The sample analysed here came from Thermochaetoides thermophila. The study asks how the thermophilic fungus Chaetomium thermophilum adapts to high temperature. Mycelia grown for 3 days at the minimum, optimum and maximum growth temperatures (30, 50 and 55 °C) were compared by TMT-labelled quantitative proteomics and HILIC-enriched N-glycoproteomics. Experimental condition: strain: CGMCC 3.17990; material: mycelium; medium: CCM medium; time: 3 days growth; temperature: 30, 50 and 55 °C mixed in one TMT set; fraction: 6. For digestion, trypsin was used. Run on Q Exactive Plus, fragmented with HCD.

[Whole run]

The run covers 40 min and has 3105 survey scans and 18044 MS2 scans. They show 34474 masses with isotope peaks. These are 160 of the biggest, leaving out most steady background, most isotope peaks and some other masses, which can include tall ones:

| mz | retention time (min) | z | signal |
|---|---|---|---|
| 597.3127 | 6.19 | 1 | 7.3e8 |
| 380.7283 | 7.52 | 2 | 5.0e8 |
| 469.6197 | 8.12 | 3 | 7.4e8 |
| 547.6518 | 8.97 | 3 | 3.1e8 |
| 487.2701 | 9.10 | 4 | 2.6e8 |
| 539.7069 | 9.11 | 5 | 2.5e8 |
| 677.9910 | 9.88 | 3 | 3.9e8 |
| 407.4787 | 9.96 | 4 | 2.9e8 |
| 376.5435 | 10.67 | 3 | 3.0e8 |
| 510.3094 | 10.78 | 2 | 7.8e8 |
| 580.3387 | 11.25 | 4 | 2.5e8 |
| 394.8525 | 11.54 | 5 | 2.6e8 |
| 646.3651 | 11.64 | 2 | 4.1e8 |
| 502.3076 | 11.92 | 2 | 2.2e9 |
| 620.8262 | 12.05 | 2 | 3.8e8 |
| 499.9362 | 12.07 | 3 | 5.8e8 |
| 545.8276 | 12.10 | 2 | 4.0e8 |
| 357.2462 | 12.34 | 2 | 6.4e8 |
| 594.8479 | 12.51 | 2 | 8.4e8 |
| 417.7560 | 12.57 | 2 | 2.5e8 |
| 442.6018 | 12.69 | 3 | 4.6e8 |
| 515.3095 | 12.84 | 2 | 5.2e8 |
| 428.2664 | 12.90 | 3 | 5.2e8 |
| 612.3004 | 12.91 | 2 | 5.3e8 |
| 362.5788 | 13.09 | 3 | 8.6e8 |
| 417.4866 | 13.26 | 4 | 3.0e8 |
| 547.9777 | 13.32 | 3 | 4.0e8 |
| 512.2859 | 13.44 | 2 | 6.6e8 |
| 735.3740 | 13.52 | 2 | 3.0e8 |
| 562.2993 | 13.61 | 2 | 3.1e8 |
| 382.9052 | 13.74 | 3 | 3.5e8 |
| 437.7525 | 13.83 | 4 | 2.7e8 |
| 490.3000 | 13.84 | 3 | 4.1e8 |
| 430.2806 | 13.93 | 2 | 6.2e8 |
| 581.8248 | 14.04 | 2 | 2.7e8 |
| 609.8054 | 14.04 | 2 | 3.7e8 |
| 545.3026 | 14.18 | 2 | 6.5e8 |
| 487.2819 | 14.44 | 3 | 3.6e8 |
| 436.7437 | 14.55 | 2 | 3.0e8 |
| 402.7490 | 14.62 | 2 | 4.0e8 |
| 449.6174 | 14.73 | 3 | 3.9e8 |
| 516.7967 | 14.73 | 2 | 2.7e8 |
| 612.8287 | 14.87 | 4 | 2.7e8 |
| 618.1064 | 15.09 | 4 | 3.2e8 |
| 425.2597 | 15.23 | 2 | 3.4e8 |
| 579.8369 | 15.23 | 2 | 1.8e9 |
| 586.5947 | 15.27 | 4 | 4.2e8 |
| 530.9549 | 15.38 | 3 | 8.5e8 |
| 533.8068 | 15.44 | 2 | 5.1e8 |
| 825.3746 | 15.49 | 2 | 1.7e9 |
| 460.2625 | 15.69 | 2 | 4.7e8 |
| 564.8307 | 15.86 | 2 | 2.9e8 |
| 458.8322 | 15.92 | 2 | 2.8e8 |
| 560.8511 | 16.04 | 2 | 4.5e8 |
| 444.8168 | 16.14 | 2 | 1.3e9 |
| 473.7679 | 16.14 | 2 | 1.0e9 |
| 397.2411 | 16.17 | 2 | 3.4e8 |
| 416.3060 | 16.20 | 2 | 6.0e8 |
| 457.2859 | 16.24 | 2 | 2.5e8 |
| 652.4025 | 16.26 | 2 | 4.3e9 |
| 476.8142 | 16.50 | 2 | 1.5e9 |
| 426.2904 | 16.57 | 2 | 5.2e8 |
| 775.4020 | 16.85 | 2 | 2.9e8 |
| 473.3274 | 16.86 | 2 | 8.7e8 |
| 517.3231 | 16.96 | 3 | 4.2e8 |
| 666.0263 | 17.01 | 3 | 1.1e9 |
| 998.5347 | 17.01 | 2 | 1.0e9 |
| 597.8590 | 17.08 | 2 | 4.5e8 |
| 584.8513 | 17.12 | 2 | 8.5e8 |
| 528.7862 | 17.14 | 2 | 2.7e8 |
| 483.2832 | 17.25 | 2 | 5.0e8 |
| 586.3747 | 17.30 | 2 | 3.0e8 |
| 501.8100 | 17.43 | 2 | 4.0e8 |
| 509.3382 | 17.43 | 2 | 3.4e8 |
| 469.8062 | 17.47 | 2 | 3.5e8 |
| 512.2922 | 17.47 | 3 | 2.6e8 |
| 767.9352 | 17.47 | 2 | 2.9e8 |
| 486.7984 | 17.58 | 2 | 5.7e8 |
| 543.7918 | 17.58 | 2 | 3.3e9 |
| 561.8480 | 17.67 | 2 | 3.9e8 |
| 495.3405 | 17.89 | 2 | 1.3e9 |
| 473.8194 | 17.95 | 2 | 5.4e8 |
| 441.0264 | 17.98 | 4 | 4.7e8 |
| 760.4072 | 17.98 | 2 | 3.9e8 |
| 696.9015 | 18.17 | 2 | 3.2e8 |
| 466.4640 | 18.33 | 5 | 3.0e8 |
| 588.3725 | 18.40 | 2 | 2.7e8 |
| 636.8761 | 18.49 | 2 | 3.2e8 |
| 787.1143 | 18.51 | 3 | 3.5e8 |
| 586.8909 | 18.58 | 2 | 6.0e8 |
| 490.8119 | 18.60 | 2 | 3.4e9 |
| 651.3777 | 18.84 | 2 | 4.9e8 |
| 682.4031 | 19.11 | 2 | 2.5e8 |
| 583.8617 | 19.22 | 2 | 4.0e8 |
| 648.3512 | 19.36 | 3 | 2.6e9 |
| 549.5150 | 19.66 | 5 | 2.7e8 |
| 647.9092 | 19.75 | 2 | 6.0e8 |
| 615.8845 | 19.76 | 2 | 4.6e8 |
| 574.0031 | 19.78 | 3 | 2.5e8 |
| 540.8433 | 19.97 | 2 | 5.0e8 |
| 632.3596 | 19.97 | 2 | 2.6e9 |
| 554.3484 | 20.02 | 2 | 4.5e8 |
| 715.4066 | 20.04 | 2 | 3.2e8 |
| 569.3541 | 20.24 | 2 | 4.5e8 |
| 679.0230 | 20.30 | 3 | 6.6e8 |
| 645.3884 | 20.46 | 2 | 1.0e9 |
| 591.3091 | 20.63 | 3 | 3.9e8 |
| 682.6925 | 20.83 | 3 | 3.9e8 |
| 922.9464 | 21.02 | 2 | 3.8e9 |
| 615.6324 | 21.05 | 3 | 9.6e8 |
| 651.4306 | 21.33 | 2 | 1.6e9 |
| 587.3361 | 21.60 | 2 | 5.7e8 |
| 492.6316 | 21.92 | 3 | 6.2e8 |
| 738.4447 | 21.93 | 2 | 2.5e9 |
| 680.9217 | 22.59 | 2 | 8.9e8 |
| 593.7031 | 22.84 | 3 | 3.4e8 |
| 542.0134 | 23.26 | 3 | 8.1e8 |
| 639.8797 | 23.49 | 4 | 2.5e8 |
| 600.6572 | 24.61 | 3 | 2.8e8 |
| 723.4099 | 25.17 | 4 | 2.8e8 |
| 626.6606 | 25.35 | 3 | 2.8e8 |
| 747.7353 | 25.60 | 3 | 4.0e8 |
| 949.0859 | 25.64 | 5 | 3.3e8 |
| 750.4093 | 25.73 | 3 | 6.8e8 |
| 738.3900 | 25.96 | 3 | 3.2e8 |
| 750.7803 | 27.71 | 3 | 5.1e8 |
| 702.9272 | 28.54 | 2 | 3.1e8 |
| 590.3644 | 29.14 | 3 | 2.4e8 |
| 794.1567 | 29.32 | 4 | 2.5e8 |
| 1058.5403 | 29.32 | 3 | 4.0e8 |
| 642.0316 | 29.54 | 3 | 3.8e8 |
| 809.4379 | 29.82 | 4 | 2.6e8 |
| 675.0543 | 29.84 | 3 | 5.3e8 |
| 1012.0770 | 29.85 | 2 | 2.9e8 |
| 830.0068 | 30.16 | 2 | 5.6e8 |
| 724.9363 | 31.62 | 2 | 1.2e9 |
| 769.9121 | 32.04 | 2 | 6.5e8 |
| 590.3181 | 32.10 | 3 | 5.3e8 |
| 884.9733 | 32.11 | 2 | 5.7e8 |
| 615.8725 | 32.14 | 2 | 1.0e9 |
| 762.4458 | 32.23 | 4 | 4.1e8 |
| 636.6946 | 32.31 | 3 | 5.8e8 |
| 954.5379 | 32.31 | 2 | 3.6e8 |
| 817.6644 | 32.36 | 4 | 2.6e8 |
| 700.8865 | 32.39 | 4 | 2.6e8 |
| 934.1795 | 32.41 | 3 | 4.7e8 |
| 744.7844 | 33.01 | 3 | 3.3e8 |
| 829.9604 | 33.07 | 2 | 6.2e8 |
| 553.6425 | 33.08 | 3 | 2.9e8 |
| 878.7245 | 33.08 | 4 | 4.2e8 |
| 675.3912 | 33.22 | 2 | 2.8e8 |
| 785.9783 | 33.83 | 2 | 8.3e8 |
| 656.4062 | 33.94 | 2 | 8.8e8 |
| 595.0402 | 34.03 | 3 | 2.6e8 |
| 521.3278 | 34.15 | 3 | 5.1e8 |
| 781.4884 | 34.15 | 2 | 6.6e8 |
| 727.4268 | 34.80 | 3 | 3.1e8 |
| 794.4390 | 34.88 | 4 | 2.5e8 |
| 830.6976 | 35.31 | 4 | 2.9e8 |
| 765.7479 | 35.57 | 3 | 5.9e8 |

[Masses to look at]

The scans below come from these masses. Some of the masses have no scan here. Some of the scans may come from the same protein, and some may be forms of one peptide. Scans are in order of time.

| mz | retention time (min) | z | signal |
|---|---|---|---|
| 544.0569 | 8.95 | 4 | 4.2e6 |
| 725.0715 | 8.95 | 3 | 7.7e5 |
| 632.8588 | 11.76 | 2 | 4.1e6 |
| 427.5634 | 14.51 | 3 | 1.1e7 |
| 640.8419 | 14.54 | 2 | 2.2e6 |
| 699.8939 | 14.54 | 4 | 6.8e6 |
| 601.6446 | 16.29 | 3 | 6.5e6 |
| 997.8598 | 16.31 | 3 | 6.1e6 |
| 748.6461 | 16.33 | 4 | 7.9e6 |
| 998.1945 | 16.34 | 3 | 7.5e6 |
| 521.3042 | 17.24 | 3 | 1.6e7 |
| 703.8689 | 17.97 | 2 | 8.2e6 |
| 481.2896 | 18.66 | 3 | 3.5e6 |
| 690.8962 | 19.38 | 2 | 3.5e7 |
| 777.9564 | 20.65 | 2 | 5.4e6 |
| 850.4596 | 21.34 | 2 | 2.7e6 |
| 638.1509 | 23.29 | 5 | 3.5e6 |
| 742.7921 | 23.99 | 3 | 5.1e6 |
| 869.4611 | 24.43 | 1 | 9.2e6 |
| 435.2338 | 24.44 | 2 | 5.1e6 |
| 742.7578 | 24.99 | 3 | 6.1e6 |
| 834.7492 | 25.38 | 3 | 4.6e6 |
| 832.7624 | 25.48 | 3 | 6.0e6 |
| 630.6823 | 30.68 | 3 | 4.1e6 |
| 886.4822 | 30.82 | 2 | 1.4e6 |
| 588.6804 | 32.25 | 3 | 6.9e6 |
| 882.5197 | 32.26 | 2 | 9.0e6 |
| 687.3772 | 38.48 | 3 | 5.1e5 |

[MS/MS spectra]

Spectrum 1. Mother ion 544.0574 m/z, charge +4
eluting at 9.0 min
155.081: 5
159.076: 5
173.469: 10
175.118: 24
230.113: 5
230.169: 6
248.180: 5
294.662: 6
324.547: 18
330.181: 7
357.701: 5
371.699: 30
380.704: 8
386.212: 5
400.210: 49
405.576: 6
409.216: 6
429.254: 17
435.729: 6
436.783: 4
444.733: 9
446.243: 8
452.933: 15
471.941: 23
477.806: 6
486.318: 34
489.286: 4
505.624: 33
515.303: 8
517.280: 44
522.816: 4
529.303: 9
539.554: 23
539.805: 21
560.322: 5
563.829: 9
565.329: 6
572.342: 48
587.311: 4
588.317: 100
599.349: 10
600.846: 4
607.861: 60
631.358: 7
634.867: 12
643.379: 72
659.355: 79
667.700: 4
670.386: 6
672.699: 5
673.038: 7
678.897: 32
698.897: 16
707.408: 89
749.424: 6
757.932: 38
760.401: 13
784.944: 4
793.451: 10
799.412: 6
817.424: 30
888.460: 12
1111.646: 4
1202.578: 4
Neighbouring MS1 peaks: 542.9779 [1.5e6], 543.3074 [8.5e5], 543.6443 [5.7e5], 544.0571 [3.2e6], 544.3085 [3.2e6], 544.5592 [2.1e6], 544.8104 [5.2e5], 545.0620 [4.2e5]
Interpreted peaks: y_1 at 175.118, y_4 at 515.303, y_5 2+ at 436.783, y_6 2+ at 486.318, y_6 3+ at 324.547, y_8 2+ at 572.342, y_9 2+ at 607.861, y_9 3+ at 405.576, y_10 2+ at 643.379, y_10 3+ at 429.254, y_11 2+ at 678.897, y_11 3+ at 452.933, y_12 2+ at 707.408, y_12 3+ at 471.941, y_13 2+ at 757.932, y_13 3+ at 505.624, y_14 2+ at 793.451, y_14 3+ at 529.303, b_2 at 446.243, b_3 at 517.280, b_4 at 588.317, b_5 at 659.355, b_6 at 760.401, b_7 at 817.424, b_8 at 888.460, b_12 at 1202.578, y_6-NH3 2+ at 477.806, y_8-NH3 2+ at 563.829, y_9-NH3 2+ at 599.349, y_10-NH3 2+ at 634.867, y_11-NH3 2+ at 670.386, y_12-NH3 2+ at 698.897, y_13-NH3 2+ at 749.424, y_14-NH3 2+ at 784.944, b_7-H2O at 799.412, a_3 at 489.286, a_4 at 560.322, a_5 at 631.358, p-H2O 4+ at 539.554, p-NH3 4+ at 539.805, int. SA at 159.076, int. SAA at 230.113, whole tag at 230.169
Ranking:
#1 [TMT6plex]-ESAAATGAAAGDVK[TMT6plex]PSRR, 99%
Protein: Uncharacterized protein (CTHT_0062310, G0SE39, Chaetomium thermophilum)

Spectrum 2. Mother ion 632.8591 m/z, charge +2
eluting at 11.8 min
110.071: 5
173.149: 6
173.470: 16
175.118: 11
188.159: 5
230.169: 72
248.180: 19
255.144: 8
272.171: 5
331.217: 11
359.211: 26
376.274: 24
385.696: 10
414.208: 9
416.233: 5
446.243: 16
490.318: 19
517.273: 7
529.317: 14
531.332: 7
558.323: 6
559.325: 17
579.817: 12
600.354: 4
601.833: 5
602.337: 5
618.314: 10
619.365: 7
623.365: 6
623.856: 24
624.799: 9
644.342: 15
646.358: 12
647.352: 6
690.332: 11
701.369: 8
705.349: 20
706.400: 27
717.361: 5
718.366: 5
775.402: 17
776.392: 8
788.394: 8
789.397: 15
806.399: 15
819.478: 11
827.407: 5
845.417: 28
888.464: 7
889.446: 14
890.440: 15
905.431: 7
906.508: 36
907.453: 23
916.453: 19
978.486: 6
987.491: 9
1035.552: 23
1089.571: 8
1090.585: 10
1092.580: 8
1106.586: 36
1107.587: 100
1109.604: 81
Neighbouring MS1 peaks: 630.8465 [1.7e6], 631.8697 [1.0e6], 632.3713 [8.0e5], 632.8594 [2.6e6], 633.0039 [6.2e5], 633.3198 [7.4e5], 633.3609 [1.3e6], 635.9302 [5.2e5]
Interpreted peaks: y_1 at 376.274, y_2 at 490.318, y_3 at 619.365, y_4 at 706.400, y_5 at 819.478, y_6 at 906.508, b_1 at 359.211, b_2 at 446.243, b_3 at 559.325, b_4 at 646.358, b_5 at 775.402, b_6 at 889.446, y_3-NH3 at 602.337, a_1 at 331.217, a_3 at 531.332, p-H2O 2+ at 623.856, whole tag at 230.169
Ranking:
#1 [TMT6plex]-ESLSENK[TMT6plex], 99%
Protein: Cation-transporting ATPase-like protein (CTHT_0032200, G0S4Z4, Chaetomium thermophilum)

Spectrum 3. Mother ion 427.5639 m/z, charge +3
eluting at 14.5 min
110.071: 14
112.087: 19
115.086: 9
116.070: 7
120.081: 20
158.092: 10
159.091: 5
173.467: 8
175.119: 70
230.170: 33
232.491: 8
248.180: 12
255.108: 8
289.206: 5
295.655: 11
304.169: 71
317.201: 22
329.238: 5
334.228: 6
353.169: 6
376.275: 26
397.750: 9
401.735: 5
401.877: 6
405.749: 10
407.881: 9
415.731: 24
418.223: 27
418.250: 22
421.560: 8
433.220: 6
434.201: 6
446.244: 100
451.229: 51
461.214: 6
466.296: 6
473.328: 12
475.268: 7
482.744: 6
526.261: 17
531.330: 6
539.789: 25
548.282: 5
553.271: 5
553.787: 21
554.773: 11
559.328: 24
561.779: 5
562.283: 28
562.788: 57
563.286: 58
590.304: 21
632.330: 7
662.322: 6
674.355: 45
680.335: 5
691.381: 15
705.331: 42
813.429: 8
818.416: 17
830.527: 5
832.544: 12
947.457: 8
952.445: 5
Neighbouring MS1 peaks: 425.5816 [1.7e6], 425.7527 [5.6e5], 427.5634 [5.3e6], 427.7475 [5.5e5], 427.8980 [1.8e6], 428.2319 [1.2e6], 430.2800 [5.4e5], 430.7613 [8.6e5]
Interpreted peaks: y_1 at 175.119, y_3 at 451.229, y_4 2+ at 304.169, y_6 2+ at 418.223, y_7 2+ at 482.744, b_1 at 317.201, b_2 at 446.244, b_3 at 559.328, b_4 at 674.355, b_5 2+ at 415.731, b_7 2+ at 553.787, y_1-NH3 at 158.092, y_3-H2O at 433.220, y_3-NH3 at 434.201, y_4-NH3 at 590.304, y_4-NH3 2+ at 295.655, y_5-NH3 at 705.331, y_5-NH3 2+ at 353.169, y_6-NH3 at 818.416, y_7-NH3 at 947.457, b_5-NH3 at 813.429, a_1 at 289.206, a_2 at 418.250, a_3 at 531.330, p-H2O 3+ at 421.560, imm R-NH3 at 112.087, imm F at 120.081, whole tag at 230.170
Ranking:
#1 [TMT6plex]-SELDRFER, 99%
Protein: Putative vacuolar protein sorting-associated protein (CTHT_0068290, G0SH11, Chaetomium thermophilum)

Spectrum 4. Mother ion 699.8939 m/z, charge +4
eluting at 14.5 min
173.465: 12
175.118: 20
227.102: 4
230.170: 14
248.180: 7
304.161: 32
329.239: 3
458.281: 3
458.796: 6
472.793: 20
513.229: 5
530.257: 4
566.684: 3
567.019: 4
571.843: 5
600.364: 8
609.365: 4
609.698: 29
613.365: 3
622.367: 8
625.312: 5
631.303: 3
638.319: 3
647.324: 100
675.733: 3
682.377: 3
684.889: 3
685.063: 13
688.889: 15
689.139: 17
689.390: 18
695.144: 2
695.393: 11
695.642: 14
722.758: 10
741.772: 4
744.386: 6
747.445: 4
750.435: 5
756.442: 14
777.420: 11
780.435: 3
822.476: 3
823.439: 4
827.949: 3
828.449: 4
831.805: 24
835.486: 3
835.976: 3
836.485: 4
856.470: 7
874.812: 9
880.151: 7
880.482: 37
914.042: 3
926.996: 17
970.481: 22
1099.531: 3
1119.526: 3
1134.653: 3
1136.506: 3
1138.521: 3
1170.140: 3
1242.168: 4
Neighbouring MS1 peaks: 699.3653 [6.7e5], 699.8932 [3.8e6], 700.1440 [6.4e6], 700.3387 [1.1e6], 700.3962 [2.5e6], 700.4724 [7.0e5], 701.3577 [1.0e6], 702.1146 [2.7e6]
Interpreted peaks: y_1 at 175.118, y_2 at 304.161, y_4 at 530.257, y_5 at 631.303, y_6 at 744.386, y_8 at 970.481, y_9 at 1099.531, y_11 2+ at 777.420, y_12 2+ at 827.949, y_14 2+ at 926.996, y_16 2+ at 1170.140, y_16 3+ at 780.435, y_17 3+ at 823.439, b_1 at 329.239, b_2 at 458.281, b_4 2+ at 472.793, b_6 2+ at 571.843, b_7 2+ at 622.367, b_9 3+ at 566.684, b_10 2+ at 914.042, b_10 3+ at 609.698, b_12 3+ at 685.063, b_13 3+ at 722.758, b_14 3+ at 756.442, b_16 3+ at 831.805, b_17 3+ at 874.812, y_4-NH3 at 513.229, b_7-H2O 2+ at 613.365, p-H2O 4+ at 695.393, p-NH3 4+ at 695.642, int. EP at 227.102, whole tag at 230.170, b_9 3+ isotope at 567.019, y_12 2+ isotope at 828.449
Ranking:
#1 [TMT6plex]-VEK[TMT6plex]EPTTPK[TMT6plex]EPELTPEER, 99%
Protein: PWWP domain-containing protein (CTHT_0009460, G0S0B8, Chaetomium thermophilum)

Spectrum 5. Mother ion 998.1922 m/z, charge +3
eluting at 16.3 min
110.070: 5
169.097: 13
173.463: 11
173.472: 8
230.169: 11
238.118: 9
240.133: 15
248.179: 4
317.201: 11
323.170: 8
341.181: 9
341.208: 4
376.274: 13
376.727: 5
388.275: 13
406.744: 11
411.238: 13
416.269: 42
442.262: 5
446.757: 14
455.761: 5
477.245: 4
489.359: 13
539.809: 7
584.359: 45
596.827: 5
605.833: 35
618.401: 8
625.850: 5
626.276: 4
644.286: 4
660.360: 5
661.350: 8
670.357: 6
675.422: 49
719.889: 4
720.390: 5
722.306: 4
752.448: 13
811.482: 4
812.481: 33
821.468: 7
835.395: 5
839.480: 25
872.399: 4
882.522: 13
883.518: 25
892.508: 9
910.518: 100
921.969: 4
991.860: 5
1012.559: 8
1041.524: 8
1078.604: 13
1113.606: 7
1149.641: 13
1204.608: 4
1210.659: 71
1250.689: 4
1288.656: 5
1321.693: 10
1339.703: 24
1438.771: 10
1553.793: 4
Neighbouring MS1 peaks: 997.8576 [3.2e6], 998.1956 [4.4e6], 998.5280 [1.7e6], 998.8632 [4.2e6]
Interpreted peaks: y_1 at 376.274, y_2 at 489.359, y_3 at 618.401, y_4 at 675.422, y_5 at 812.481, y_5 2+ at 406.744, y_6 at 883.518, y_6 2+ at 442.262, y_7 at 1012.559, y_8 at 1113.606, y_9 at 1210.659, y_9 2+ at 605.833, y_10 at 1339.703, y_10 2+ at 670.357, y_11 at 1438.771, y_11 2+ at 719.889, y_15 2+ at 921.969, y_18 2+ at 1041.524, y_22 2+ at 1204.608, y_24 2+ at 1288.656, b_1 at 317.201, b_2 at 416.269, b_4 at 584.359, b_6 at 752.448, b_7 at 839.480, b_8 at 910.518, b_10 at 1078.604, b_11 at 1149.641, b_12 at 1250.689, b_15 at 1553.793, y_9-H2O 2+ at 596.827, y_10-H2O at 1321.693, y_10-H2O 2+ at 661.350, b_7-H2O at 821.468, b_8-H2O at 892.508, a_2 at 388.275, a_7 at 811.482, a_8 at 882.522, p-H2O 3+ at 991.860, int. PA at 169.097, int. APA at 240.133, int. PAAT at 341.181, imm H at 110.070, whole tag at 230.169, y_11 2+ isotope at 720.390
Ranking:
#1 [TMT6plex]-SVPAPASAPAATSSEVEPTEAHGELK[TMT6plex] via the M+1 peak, 99%
Protein: Uncharacterized protein (CTHT_0003320, G0RZK9, Chaetomium thermophilum)

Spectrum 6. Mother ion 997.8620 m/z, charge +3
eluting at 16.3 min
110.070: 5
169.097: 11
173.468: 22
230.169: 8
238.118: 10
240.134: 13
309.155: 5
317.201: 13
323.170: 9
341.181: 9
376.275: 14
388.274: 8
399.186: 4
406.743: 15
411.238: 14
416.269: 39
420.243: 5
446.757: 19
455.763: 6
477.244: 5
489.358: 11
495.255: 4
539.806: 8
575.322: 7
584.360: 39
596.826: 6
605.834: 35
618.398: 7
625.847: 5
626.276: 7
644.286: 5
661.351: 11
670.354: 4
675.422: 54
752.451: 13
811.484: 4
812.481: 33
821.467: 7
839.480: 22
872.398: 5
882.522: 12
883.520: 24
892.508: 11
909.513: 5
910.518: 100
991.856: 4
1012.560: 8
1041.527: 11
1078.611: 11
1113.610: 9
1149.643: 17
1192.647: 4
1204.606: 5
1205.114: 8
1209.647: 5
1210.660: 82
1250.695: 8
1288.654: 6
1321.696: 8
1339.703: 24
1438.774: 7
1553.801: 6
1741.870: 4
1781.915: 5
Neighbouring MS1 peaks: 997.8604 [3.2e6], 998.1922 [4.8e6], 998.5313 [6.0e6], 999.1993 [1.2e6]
Interpreted peaks: y_1 at 376.275, y_2 at 489.358, y_3 at 618.398, y_4 at 675.422, y_5 at 812.481, y_5 2+ at 406.743, y_6 at 883.520, y_7 at 1012.560, y_8 at 1113.610, y_9 at 1210.660, y_9 2+ at 605.834, y_10 at 1339.703, y_10 2+ at 670.354, y_11 at 1438.774, y_14 at 1741.870, y_18 2+ at 1041.527, y_22 2+ at 1204.606, y_24 2+ at 1288.654, b_1 at 317.201, b_2 at 416.269, b_4 at 584.360, b_6 at 752.451, b_7 at 839.480, b_8 at 910.518, b_10 at 1078.611, b_11 at 1149.643, b_12 at 1250.695, b_15 at 1553.801, b_17 at 1781.915, y_9-H2O at 1192.647, y_9-H2O 2+ at 596.826, y_10-H2O at 1321.696, y_10-H2O 2+ at 661.351, b_7-H2O at 821.467, b_8-H2O at 892.508, a_2 at 388.274, a_7 at 811.484, a_8 at 882.522, p-H2O 3+ at 991.856, int. PA at 169.097, int. APA at 240.134, int. PAAT at 341.181, int. PTEA at 399.186, int. PAPASA at 495.255, imm H at 110.070, whole tag at 230.169, y_22 2+ isotope at 1205.114
Ranking:
#1 [TMT6plex]-SVPAPASAPAATSSEVEPTEAHGELK[TMT6plex], 99%
Protein: Uncharacterized protein (CTHT_0003320, G0RZK9, Chaetomium thermophilum)

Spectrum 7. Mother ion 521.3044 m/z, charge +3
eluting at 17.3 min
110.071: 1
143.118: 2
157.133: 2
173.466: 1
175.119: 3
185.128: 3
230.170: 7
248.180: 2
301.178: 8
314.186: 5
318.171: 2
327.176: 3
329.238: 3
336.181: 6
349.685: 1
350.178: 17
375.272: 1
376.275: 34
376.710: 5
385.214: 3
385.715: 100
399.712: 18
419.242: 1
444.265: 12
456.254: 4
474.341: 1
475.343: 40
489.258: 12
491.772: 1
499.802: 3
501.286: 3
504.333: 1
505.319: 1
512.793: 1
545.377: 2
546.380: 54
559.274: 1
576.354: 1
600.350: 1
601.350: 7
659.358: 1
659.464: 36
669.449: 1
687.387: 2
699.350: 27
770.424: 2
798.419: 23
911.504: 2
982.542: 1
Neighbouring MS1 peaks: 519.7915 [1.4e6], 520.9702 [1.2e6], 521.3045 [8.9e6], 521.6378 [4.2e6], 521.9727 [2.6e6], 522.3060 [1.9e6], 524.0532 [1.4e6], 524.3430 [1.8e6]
Interpreted peaks: nothing assigned
Ranking: no peptide assigned

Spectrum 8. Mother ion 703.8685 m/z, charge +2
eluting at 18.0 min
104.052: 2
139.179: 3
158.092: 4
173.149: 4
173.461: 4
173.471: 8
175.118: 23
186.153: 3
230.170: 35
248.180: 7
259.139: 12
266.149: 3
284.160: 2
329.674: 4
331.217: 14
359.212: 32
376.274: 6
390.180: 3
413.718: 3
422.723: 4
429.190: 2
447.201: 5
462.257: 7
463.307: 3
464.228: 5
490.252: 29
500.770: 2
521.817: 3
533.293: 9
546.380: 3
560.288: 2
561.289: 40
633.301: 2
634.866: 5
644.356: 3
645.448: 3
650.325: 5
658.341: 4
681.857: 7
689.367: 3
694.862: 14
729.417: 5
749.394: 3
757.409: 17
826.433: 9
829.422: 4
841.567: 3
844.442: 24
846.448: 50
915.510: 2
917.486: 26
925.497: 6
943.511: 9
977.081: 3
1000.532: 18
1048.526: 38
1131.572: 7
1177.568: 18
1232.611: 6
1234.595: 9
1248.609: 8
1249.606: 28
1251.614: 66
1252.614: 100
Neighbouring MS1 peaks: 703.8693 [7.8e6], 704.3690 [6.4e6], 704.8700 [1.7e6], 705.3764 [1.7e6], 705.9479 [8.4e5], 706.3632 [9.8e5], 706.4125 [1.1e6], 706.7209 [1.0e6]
Interpreted peaks: y_1 at 175.118, y_4 at 464.228, y_6 at 650.325, y_7 at 749.394, y_8 at 846.448, y_9 at 917.486, y_10 at 1048.526, b_1 at 359.212, b_2 at 490.252, b_3 at 561.289, b_4 at 658.341, b_5 at 757.409, b_6 at 844.442, b_7 at 943.511, b_8 at 1000.532, b_9 at 1131.572, b_10 at 1232.611, y_1-NH3 at 158.092, y_2-NH3 at 259.139, y_3-NH3 at 390.180, y_4-NH3 at 447.201, y_6-NH3 at 633.301, y_8-NH3 at 829.422, b_6-H2O at 826.433, b_7-H2O at 925.497, a_1 at 331.217, a_2 at 462.257, a_3 at 533.293, a_5 at 729.417, a_7 at 915.510, p-H2O 2+ at 694.862, int. PVS-H2O at 266.149, int. PVS at 284.160, imm M at 104.052, whole tag at 230.170
Ranking:
#1 [TMT6plex]-EMAPVSVGMTR, 99%
Protein: Beta-mannosidase B (CTHT_0073870, G0SHY9, Chaetomium thermophilum)

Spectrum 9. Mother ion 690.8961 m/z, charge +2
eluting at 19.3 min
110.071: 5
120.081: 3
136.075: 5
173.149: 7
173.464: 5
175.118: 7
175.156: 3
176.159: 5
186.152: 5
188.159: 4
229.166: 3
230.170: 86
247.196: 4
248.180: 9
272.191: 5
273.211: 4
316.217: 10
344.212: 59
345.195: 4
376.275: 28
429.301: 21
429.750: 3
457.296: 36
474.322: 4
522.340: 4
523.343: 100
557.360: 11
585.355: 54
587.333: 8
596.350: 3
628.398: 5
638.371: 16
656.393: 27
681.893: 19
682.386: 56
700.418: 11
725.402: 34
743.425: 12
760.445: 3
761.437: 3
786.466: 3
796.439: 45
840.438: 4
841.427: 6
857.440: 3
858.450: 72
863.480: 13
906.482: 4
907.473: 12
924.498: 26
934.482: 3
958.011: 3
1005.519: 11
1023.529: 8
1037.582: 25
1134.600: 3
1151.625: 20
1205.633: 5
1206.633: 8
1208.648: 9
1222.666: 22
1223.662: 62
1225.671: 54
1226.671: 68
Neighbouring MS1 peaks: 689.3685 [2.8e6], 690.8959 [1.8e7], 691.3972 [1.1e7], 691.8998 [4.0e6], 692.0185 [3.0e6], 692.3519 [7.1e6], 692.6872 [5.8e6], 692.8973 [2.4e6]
Interpreted peaks: y_1 at 376.275, y_2 at 523.343, y_3 at 638.371, y_4 at 725.402, y_5 at 796.439, y_6 at 924.498, y_7 at 1037.582, b_1 at 344.212, b_2 at 457.296, b_3 at 585.355, b_4 at 656.393, b_5 at 743.425, b_6 at 858.450, b_7 at 1005.519, y_6-H2O at 906.482, y_6-NH3 at 907.473, b_6-H2O at 840.438, b_6-NH3 at 841.427, a_1 at 316.217, a_2 at 429.301, a_3 at 557.360, a_4 at 628.398, p-H2O 2+ at 681.893, p-NH3 2+ at 682.386, imm F at 120.081, whole tag at 230.170
Ranking:
#1 [TMT6plex]-NLQASDFK[TMT6plex], 99%
Protein: Putative 2 iron, 2 sulfur cluster binding protein (CTHT_0025010, G0S5P6, Chaetomium thermophilum)

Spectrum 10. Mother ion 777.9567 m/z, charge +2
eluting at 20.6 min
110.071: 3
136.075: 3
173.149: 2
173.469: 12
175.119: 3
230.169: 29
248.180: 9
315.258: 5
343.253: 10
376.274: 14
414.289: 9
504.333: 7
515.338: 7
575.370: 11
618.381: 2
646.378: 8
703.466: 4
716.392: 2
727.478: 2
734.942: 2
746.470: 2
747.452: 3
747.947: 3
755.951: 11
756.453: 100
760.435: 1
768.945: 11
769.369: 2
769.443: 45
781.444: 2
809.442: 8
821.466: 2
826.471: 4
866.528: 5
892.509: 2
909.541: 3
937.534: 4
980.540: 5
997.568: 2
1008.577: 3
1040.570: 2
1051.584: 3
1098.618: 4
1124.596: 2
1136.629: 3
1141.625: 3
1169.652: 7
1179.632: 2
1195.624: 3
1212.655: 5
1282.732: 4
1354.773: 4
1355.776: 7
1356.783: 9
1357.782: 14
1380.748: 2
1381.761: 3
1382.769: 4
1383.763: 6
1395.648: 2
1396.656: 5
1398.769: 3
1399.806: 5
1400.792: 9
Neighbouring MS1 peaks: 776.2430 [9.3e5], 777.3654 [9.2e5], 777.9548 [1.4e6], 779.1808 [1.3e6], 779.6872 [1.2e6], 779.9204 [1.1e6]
Interpreted peaks: y_1 at 376.274, y_2 at 504.333, y_3 at 618.381, y_7 at 1141.625, y_8 at 1212.655, b_1 at 343.253, b_2 at 414.289, b_5 at 781.444, b_6 at 937.534, b_7 at 1051.584, b_8 at 1179.632, y_7-NH3 at 1124.596, y_8-NH3 at 1195.624, a_1 at 315.258, a_3 at 515.338, a_6 at 909.541, p-H2O 2+ at 768.945, p-NH3 2+ at 769.443, imm H at 110.071, whole tag at 230.169
Ranking:
#1 [TMT6plex]-IAEHTRNQK[TMT6plex], 75%
#2 none of these, 25%
Protein: Cation-transporting ATPase-like protein (CTHT_0032200, G0S4Z4, Chaetomium thermophilum), if the peptide is right

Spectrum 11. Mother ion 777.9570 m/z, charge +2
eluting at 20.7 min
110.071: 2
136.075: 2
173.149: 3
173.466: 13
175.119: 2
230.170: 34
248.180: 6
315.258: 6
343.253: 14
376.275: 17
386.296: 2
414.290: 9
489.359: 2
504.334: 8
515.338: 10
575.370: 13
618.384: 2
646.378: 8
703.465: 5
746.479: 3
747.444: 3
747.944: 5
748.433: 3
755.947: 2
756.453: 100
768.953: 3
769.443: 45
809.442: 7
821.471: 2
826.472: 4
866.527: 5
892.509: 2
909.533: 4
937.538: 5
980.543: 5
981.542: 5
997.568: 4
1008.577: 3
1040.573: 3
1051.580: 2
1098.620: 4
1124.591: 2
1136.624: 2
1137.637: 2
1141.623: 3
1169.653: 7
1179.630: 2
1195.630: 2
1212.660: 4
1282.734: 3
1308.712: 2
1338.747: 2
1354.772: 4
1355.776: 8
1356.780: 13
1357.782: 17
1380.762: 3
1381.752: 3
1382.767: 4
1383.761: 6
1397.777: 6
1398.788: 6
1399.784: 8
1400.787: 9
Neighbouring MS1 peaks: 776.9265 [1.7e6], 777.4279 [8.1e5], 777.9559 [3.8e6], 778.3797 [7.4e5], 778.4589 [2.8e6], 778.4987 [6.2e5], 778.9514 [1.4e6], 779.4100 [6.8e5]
Interpreted peaks: y_1 at 376.275, y_2 at 504.334, y_7 at 1141.623, y_8 at 1212.660, b_1 at 343.253, b_2 at 414.290, b_6 at 937.538, b_7 at 1051.580, b_8 at 1179.630, y_7-NH3 at 1124.591, y_8-NH3 at 1195.630, a_1 at 315.258, a_2 at 386.296, a_3 at 515.338, p-H2O 2+ at 768.953, p-NH3 2+ at 769.443, imm H at 110.071, whole tag at 230.170
Ranking:
#1 [TMT6plex]-IAEHTRNQK[TMT6plex], 60%
#2 none of these, 40%
Protein: Cation-transporting ATPase-like protein (CTHT_0032200, G0S4Z4, Chaetomium thermophilum), if the peptide is right

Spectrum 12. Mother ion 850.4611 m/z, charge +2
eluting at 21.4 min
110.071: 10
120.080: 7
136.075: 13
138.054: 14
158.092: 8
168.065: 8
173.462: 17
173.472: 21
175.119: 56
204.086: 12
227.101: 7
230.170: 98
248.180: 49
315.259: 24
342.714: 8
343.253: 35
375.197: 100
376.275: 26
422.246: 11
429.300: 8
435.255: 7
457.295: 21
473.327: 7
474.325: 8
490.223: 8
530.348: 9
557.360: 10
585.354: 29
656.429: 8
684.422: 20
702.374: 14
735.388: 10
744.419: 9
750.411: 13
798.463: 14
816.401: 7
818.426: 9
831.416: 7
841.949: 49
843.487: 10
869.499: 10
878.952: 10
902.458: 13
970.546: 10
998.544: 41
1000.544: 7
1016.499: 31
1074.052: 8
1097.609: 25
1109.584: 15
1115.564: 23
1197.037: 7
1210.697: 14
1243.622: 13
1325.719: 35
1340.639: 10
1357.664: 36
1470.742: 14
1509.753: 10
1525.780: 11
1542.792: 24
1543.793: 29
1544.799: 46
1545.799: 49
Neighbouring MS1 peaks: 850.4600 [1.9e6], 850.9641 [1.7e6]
Interpreted peaks: y_1 at 175.119, y_3 at 375.197, y_4 at 490.223, y_6 at 702.374, y_7 at 831.416, y_8 at 902.458, y_9 at 1016.499, y_10 at 1115.564, y_11 at 1243.622, y_12 at 1357.664, b_1 at 343.253, b_2 at 457.295, b_3 at 585.354, b_4 at 684.422, b_5 at 798.463, b_6 at 869.499, b_7 at 998.544, b_8 at 1097.609, b_9 at 1210.697, b_10 at 1325.719, y_1-NH3 at 158.092, y_12-NH3 at 1340.639, a_1 at 315.259, a_2 at 429.300, a_3 at 557.360, a_4 at 656.429, a_7 at 970.546, p-NH3 2+ at 841.949, whole tag at 230.170
Ranking:
#1 [TMT6plex]-LNQVNAEVIDAER, 99%
Protein: Putative vacuolar protein sorting-associated protein (CTHT_0068290, G0SH11, Chaetomium thermophilum)

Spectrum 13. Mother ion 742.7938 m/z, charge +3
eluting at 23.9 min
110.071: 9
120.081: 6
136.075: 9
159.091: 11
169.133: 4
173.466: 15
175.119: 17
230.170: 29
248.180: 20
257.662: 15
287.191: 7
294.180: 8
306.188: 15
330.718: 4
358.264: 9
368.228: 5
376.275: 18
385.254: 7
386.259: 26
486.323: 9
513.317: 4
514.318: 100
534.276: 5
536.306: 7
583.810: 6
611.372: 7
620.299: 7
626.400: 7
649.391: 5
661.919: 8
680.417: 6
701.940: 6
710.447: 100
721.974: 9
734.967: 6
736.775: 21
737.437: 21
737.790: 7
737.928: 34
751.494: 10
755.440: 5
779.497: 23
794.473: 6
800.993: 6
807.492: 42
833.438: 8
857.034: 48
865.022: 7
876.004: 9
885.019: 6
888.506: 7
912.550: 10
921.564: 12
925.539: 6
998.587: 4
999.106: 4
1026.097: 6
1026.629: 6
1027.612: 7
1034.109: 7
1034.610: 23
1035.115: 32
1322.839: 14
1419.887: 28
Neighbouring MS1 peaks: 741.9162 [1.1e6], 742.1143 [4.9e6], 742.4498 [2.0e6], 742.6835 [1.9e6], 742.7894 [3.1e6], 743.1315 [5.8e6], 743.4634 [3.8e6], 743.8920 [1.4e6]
Interpreted peaks: y_1 at 175.119, y_3 at 385.254, y_5 at 626.400, y_6 at 755.440, y_9 at 1322.839, y_9 2+ at 661.919, y_10 at 1419.887, y_10 2+ at 710.447, y_13 2+ at 857.034, b_1 at 287.191, b_2 at 386.259, b_3 at 514.318, b_4 at 611.372, b_6 at 807.492, b_11 2+ at 800.993, b_12 2+ at 865.022, b_13 2+ at 921.564, b_15 2+ at 1026.629, y_3-NH3 at 368.228, y_10-NH3 2+ at 701.940, a_2 at 358.264, a_3 at 486.323, a_6 at 779.497, int. PPV at 294.180, whole tag at 230.170
Ranking:
#1 [TMT6plex]-GVQPPVPPLK[TMT6plex]EQLPLR, 99%
Protein: Putative vacuolar protein sorting-associated protein (CTHT_0068290, G0SH11, Chaetomium thermophilum)

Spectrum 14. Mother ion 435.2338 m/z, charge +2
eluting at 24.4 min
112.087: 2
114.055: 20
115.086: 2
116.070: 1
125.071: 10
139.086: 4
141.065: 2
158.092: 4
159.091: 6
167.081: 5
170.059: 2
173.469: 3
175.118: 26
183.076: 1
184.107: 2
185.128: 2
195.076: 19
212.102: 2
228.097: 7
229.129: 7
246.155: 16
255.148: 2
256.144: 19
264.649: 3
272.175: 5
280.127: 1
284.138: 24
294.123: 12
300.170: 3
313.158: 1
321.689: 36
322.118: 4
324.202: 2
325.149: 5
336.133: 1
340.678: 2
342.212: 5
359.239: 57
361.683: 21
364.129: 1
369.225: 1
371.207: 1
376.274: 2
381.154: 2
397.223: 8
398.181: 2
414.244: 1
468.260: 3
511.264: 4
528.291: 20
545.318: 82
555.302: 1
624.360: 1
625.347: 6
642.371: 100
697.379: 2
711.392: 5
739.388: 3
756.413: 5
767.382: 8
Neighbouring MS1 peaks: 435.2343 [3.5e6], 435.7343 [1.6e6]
Interpreted peaks: y_1 at 175.118, y_2 at 246.155, y_3 at 359.239, y_4 at 545.318, y_5 at 642.371, y_5 2+ at 321.689, y_6 at 756.413, b_1 at 114.055, b_2 at 228.097, b_3 at 325.149, y_1-NH3 at 158.092, y_2-NH3 at 229.129, y_3-NH3 at 342.212, y_4-NH3 at 528.291, y_4-NH3 2+ at 264.649, y_5-NH3 at 625.347, y_6-NH3 at 739.388, int. NP-CO at 184.107, int. LA at 185.128, int. NP at 212.102, int. PW-CO at 256.144, int. WL-CO at 272.175, int. PW at 284.138, int. WL at 300.170, int. WLA at 371.207, int. PWL at 397.223, int. NPW at 398.181, int. PWLA at 468.260, int. NPWL at 511.264, imm R-NH3 at 112.087, imm W at 159.091
Ranking:
#1 [Acetyl]-ANPWLAR, 99%
Protein: Uncharacterized protein (CTHT_0062310, G0SE39, Chaetomium thermophilum)

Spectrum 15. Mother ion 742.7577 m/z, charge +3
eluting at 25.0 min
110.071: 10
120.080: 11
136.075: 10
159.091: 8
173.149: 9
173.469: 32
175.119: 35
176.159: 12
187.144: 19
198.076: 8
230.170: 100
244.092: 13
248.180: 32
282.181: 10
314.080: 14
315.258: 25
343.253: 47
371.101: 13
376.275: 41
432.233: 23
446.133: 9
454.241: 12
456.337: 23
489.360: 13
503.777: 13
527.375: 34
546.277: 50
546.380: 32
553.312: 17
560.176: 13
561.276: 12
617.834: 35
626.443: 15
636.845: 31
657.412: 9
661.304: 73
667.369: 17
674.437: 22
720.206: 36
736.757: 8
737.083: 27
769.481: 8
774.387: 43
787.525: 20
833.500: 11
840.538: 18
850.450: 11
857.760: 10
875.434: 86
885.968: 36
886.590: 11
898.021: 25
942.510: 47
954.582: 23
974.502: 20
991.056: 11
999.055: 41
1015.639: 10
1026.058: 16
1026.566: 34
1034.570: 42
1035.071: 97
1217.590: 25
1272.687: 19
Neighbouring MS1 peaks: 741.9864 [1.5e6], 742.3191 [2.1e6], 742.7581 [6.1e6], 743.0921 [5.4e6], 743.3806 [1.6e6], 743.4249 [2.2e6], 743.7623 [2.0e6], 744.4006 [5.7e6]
Interpreted peaks: y_1 at 175.119, y_3 at 432.233, y_4 at 561.276, y_8 at 1272.687, y_8 2+ at 636.845, y_12 2+ at 850.450, y_13 2+ at 885.968, y_14 2+ at 942.510, b_1 at 343.253, b_2 at 456.337, b_3 at 527.375, b_4 at 626.443, b_6 at 840.538, b_7 at 954.582, b_11 2+ at 833.500, b_12 2+ at 898.021, b_13 2+ at 991.056, a_1 at 315.258, p-H2O 3+ at 736.757, p-NH3 3+ at 737.083, imm W at 159.091, whole tag at 230.170
Ranking:
#1 [TMT6plex]-IIAVDVNPAK[TMT6plex]E[Carbamidomethyl]EWAR, 70%
#2 none of these, 30%
Protein: S-(hydroxymethyl)glutathione dehydrogenase (CTHT_0052630, G0SDQ6, Chaetomium thermophilum), if the peptide is right

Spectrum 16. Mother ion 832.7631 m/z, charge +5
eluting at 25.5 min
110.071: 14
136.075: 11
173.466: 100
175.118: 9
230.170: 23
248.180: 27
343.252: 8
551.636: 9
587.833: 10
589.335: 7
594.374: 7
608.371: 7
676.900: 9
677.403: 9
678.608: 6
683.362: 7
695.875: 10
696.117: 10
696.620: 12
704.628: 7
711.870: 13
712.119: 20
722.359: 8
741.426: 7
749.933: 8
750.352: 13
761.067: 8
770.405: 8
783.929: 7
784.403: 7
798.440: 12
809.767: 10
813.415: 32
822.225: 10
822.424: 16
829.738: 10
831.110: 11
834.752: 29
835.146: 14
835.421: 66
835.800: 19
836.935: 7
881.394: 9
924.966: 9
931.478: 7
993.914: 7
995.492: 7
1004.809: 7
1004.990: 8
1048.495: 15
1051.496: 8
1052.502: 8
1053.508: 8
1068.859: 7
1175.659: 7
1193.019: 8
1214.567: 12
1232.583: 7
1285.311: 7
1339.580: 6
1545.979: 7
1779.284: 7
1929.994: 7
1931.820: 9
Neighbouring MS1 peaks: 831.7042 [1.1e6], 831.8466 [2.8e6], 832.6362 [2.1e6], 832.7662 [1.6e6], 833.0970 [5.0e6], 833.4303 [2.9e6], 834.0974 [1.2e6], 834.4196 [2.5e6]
Interpreted peaks: nothing assigned
Ranking: not identified

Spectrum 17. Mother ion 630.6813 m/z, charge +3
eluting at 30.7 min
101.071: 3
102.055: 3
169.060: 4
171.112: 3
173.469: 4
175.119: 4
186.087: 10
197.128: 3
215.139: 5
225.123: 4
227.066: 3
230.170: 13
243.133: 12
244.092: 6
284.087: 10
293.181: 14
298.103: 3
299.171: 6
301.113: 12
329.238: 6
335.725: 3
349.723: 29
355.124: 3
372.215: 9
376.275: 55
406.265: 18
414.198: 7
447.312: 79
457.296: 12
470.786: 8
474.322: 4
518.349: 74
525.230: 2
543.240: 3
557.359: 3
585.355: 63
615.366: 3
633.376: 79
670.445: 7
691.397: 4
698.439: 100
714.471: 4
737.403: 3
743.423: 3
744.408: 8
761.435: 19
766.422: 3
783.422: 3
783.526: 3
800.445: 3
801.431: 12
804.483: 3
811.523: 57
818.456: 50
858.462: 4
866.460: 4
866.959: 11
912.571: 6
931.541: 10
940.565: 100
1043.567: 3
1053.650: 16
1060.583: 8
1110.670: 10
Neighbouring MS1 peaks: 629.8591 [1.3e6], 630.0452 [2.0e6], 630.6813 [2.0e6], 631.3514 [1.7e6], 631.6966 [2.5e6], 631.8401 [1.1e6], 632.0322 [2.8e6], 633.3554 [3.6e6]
Interpreted peaks: nothing assigned
Ranking: unassigned

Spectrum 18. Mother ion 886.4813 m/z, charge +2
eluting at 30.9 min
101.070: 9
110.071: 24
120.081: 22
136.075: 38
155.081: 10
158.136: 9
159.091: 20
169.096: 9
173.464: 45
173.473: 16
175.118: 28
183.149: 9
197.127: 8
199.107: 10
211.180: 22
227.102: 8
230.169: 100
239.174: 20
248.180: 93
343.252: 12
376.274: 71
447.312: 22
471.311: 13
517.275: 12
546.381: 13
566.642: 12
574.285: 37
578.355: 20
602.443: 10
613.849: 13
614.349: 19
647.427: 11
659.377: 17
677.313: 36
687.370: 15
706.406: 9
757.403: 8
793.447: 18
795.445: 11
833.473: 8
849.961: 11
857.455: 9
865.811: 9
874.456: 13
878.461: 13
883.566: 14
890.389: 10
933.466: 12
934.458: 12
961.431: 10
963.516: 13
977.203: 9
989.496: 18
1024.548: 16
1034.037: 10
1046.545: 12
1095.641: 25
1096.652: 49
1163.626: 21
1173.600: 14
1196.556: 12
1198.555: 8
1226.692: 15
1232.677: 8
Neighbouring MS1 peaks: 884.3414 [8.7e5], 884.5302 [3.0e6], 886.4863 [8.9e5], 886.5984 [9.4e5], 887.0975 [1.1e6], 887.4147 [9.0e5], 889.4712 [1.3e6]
Interpreted peaks: nothing assigned
Ranking: no confident match

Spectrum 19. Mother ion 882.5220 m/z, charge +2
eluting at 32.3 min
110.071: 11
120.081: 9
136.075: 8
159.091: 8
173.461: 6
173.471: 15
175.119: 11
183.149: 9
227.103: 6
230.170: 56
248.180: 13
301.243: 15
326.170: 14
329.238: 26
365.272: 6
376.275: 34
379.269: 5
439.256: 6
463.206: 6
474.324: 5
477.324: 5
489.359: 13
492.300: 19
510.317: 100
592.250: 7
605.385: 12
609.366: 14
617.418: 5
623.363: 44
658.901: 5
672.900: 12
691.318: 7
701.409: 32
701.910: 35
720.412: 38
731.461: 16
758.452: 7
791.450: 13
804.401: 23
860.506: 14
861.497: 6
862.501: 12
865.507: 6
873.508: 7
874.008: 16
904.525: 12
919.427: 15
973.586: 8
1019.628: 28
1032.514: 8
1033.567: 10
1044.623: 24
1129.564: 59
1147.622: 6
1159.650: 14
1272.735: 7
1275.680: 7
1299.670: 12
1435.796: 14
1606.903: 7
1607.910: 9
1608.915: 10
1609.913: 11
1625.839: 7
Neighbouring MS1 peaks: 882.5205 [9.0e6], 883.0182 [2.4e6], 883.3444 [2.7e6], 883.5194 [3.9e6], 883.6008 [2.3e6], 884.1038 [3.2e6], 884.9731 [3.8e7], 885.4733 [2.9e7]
Interpreted peaks: y_1 at 376.275, y_2 at 489.359, y_3 at 617.418, y_4 at 731.461, y_5 at 860.506, y_6 at 973.586, y_7 at 1044.623, y_8 at 1159.650, y_9 at 1272.735, y_10 at 1435.796, b_1 at 329.238, b_2 at 492.300, b_3 at 605.385, b_4 at 720.412, b_5 at 791.450, b_6 at 904.525, b_7 at 1033.567, b_8 at 1147.622, b_9 at 1275.680, a_1 at 301.243, p-H2O 2+ at 873.508, p-NH3 2+ at 874.008, imm Y at 136.075, whole tag at 230.170
Ranking:
#1 [TMT6plex]-VYLDALENQLK[TMT6plex], 90%
Protein: Putative vacuolar protein sorting-associated protein (CTHT_0068290, G0SH11, Chaetomium thermophilum)
Probable co-eluting peptide: [TMT6plex]-K[TMT6plex]GLFDPEVGIPLDLVEQC[Carbamidomethyl]R, charge 3, m/z 881.82; its peaks: y_1 at 175.119, y_3 at 463.206, y_4 at 592.250, y_5 at 691.318, y_6 at 804.401, y_7 at 919.427, b_5 at 1019.628, y_8 at 1032.514, y_9 at 1129.564, y_11 at 1299.670

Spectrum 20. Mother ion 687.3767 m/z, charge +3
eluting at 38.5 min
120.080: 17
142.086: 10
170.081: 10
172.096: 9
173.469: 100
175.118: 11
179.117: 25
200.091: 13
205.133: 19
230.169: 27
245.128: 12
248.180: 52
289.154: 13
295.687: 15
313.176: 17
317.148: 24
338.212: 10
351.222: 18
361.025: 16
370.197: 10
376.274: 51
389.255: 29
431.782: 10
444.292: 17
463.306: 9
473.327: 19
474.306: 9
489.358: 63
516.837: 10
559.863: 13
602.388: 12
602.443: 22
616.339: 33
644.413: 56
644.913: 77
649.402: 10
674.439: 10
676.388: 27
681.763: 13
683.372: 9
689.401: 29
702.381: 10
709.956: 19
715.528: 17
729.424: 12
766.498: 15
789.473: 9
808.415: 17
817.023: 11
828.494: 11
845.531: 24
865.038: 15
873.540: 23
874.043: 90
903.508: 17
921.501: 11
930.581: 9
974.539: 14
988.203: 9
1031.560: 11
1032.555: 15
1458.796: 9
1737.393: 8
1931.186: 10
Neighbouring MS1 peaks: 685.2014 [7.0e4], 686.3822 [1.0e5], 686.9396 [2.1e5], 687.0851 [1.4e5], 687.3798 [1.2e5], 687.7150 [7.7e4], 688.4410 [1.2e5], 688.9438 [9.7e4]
Interpreted peaks: y_1 at 175.118, y_4 at 444.292, y_6 at 616.339, y_7 at 729.424, y_8 at 828.494, b_4 at 676.388, b_5 at 789.473, b_7 at 903.508, b_8 at 974.539, imm F at 120.080, whole tag at 230.169
Ranking:
#1 [TMT6plex]-FDAILGGAEEVLGDLGVR, 90%
Protein: Acyl-CoA dehydrogenase-like protein (CTHT_0063350, G0SED4, Chaetomium thermophilum)

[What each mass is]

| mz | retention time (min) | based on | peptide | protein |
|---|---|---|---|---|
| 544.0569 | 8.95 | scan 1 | [TMT6plex]-ESAAATGAAAGDVK[TMT6plex]PSRR | Uncharacterized protein (G0SE39) |
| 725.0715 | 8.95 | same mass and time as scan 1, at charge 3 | [TMT6plex]-ESAAATGAAAGDVK[TMT6plex]PSRR | Uncharacterized protein (G0SE39) |
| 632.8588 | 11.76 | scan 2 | [TMT6plex]-ESLSENK[TMT6plex] | Cation-transporting ATPase-like protein (G0S4Z4) |
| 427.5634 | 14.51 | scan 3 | [TMT6plex]-SELDRFER | Putative vacuolar protein sorting-associated protein (G0SH11) |
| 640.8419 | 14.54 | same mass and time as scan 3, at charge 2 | [TMT6plex]-SELDRFER | Putative vacuolar protein sorting-associated protein (G0SH11) |
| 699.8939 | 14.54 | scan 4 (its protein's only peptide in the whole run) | [TMT6plex]-VEK[TMT6plex]EPTTPK[TMT6plex]EPELTPEER | PWWP domain-containing protein (G0S0B8) (rests on one peptide) |
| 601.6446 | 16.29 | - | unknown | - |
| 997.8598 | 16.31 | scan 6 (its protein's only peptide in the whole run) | [TMT6plex]-SVPAPASAPAATSSEVEPTEAHGELK[TMT6plex] | Uncharacterized protein (G0RZK9) (rests on one peptide) |
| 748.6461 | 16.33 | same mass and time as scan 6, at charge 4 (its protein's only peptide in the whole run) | [TMT6plex]-SVPAPASAPAATSSEVEPTEAHGELK[TMT6plex] | Uncharacterized protein (G0RZK9) (rests on one peptide) |
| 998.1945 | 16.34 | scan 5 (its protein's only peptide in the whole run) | [TMT6plex]-SVPAPASAPAATSSEVEPTEAHGELK[TMT6plex] via the M+1 peak | Uncharacterized protein (G0RZK9) (rests on one peptide) |
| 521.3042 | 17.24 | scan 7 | unknown | - |
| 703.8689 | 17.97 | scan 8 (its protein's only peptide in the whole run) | [TMT6plex]-EMAPVSVGMTR | Beta-mannosidase B (G0SHY9) (rests on one peptide) |
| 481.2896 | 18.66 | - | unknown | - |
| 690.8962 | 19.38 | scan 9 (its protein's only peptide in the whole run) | [TMT6plex]-NLQASDFK[TMT6plex] | Putative 2 iron, 2 sulfur cluster binding protein (G0S5P6) (rests on one peptide) |
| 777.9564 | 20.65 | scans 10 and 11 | [TMT6plex]-IAEHTRNQK[TMT6plex] (uncertain) | Cation-transporting ATPase-like protein (G0S4Z4), if the peptide is right |
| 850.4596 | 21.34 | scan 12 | [TMT6plex]-LNQVNAEVIDAER | Putative vacuolar protein sorting-associated protein (G0SH11) |
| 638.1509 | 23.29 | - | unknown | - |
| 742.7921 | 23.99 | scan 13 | [TMT6plex]-GVQPPVPPLK[TMT6plex]EQLPLR | Putative vacuolar protein sorting-associated protein (G0SH11) |
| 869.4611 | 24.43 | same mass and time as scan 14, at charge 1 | [Acetyl]-ANPWLAR | Uncharacterized protein (G0SE39) |
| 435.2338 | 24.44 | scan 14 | [Acetyl]-ANPWLAR | Uncharacterized protein (G0SE39) |
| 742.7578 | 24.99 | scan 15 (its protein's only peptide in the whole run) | [TMT6plex]-IIAVDVNPAK[TMT6plex]E[Carbamidomethyl]EWAR (uncertain) | S-(hydroxymethyl)glutathione dehydrogenase (G0SDQ6), if the peptide is right (rests on one peptide) |
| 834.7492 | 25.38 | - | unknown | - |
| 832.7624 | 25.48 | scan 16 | unknown | - |
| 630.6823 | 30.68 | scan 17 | unknown | - |
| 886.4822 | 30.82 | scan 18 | unknown | - |
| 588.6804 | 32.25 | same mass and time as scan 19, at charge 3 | [TMT6plex]-VYLDALENQLK[TMT6plex] | Putative vacuolar protein sorting-associated protein (G0SH11) |
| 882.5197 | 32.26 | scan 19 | [TMT6plex]-VYLDALENQLK[TMT6plex] | Putative vacuolar protein sorting-associated protein (G0SH11) |
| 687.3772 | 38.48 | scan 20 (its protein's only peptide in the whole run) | [TMT6plex]-FDAILGGAEEVLGDLGVR | Acyl-CoA dehydrogenase-like protein (G0SED4) (rests on one peptide) |

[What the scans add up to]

- Scans 1 and 14: 2 peptides of Uncharacterized protein (CTHT_0062310, G0SE39, Chaetomium thermophilum). These scans cover residues 2-8 and 75-92 of its 401 residues.
- Scans 3, 12, 13 and 19: 4 peptides of Putative vacuolar protein sorting-associated protein (CTHT_0068290, G0SH11, Chaetomium thermophilum). These scans cover residues 99-114, 345-355, 479-491 and 509-516 of its 589 residues.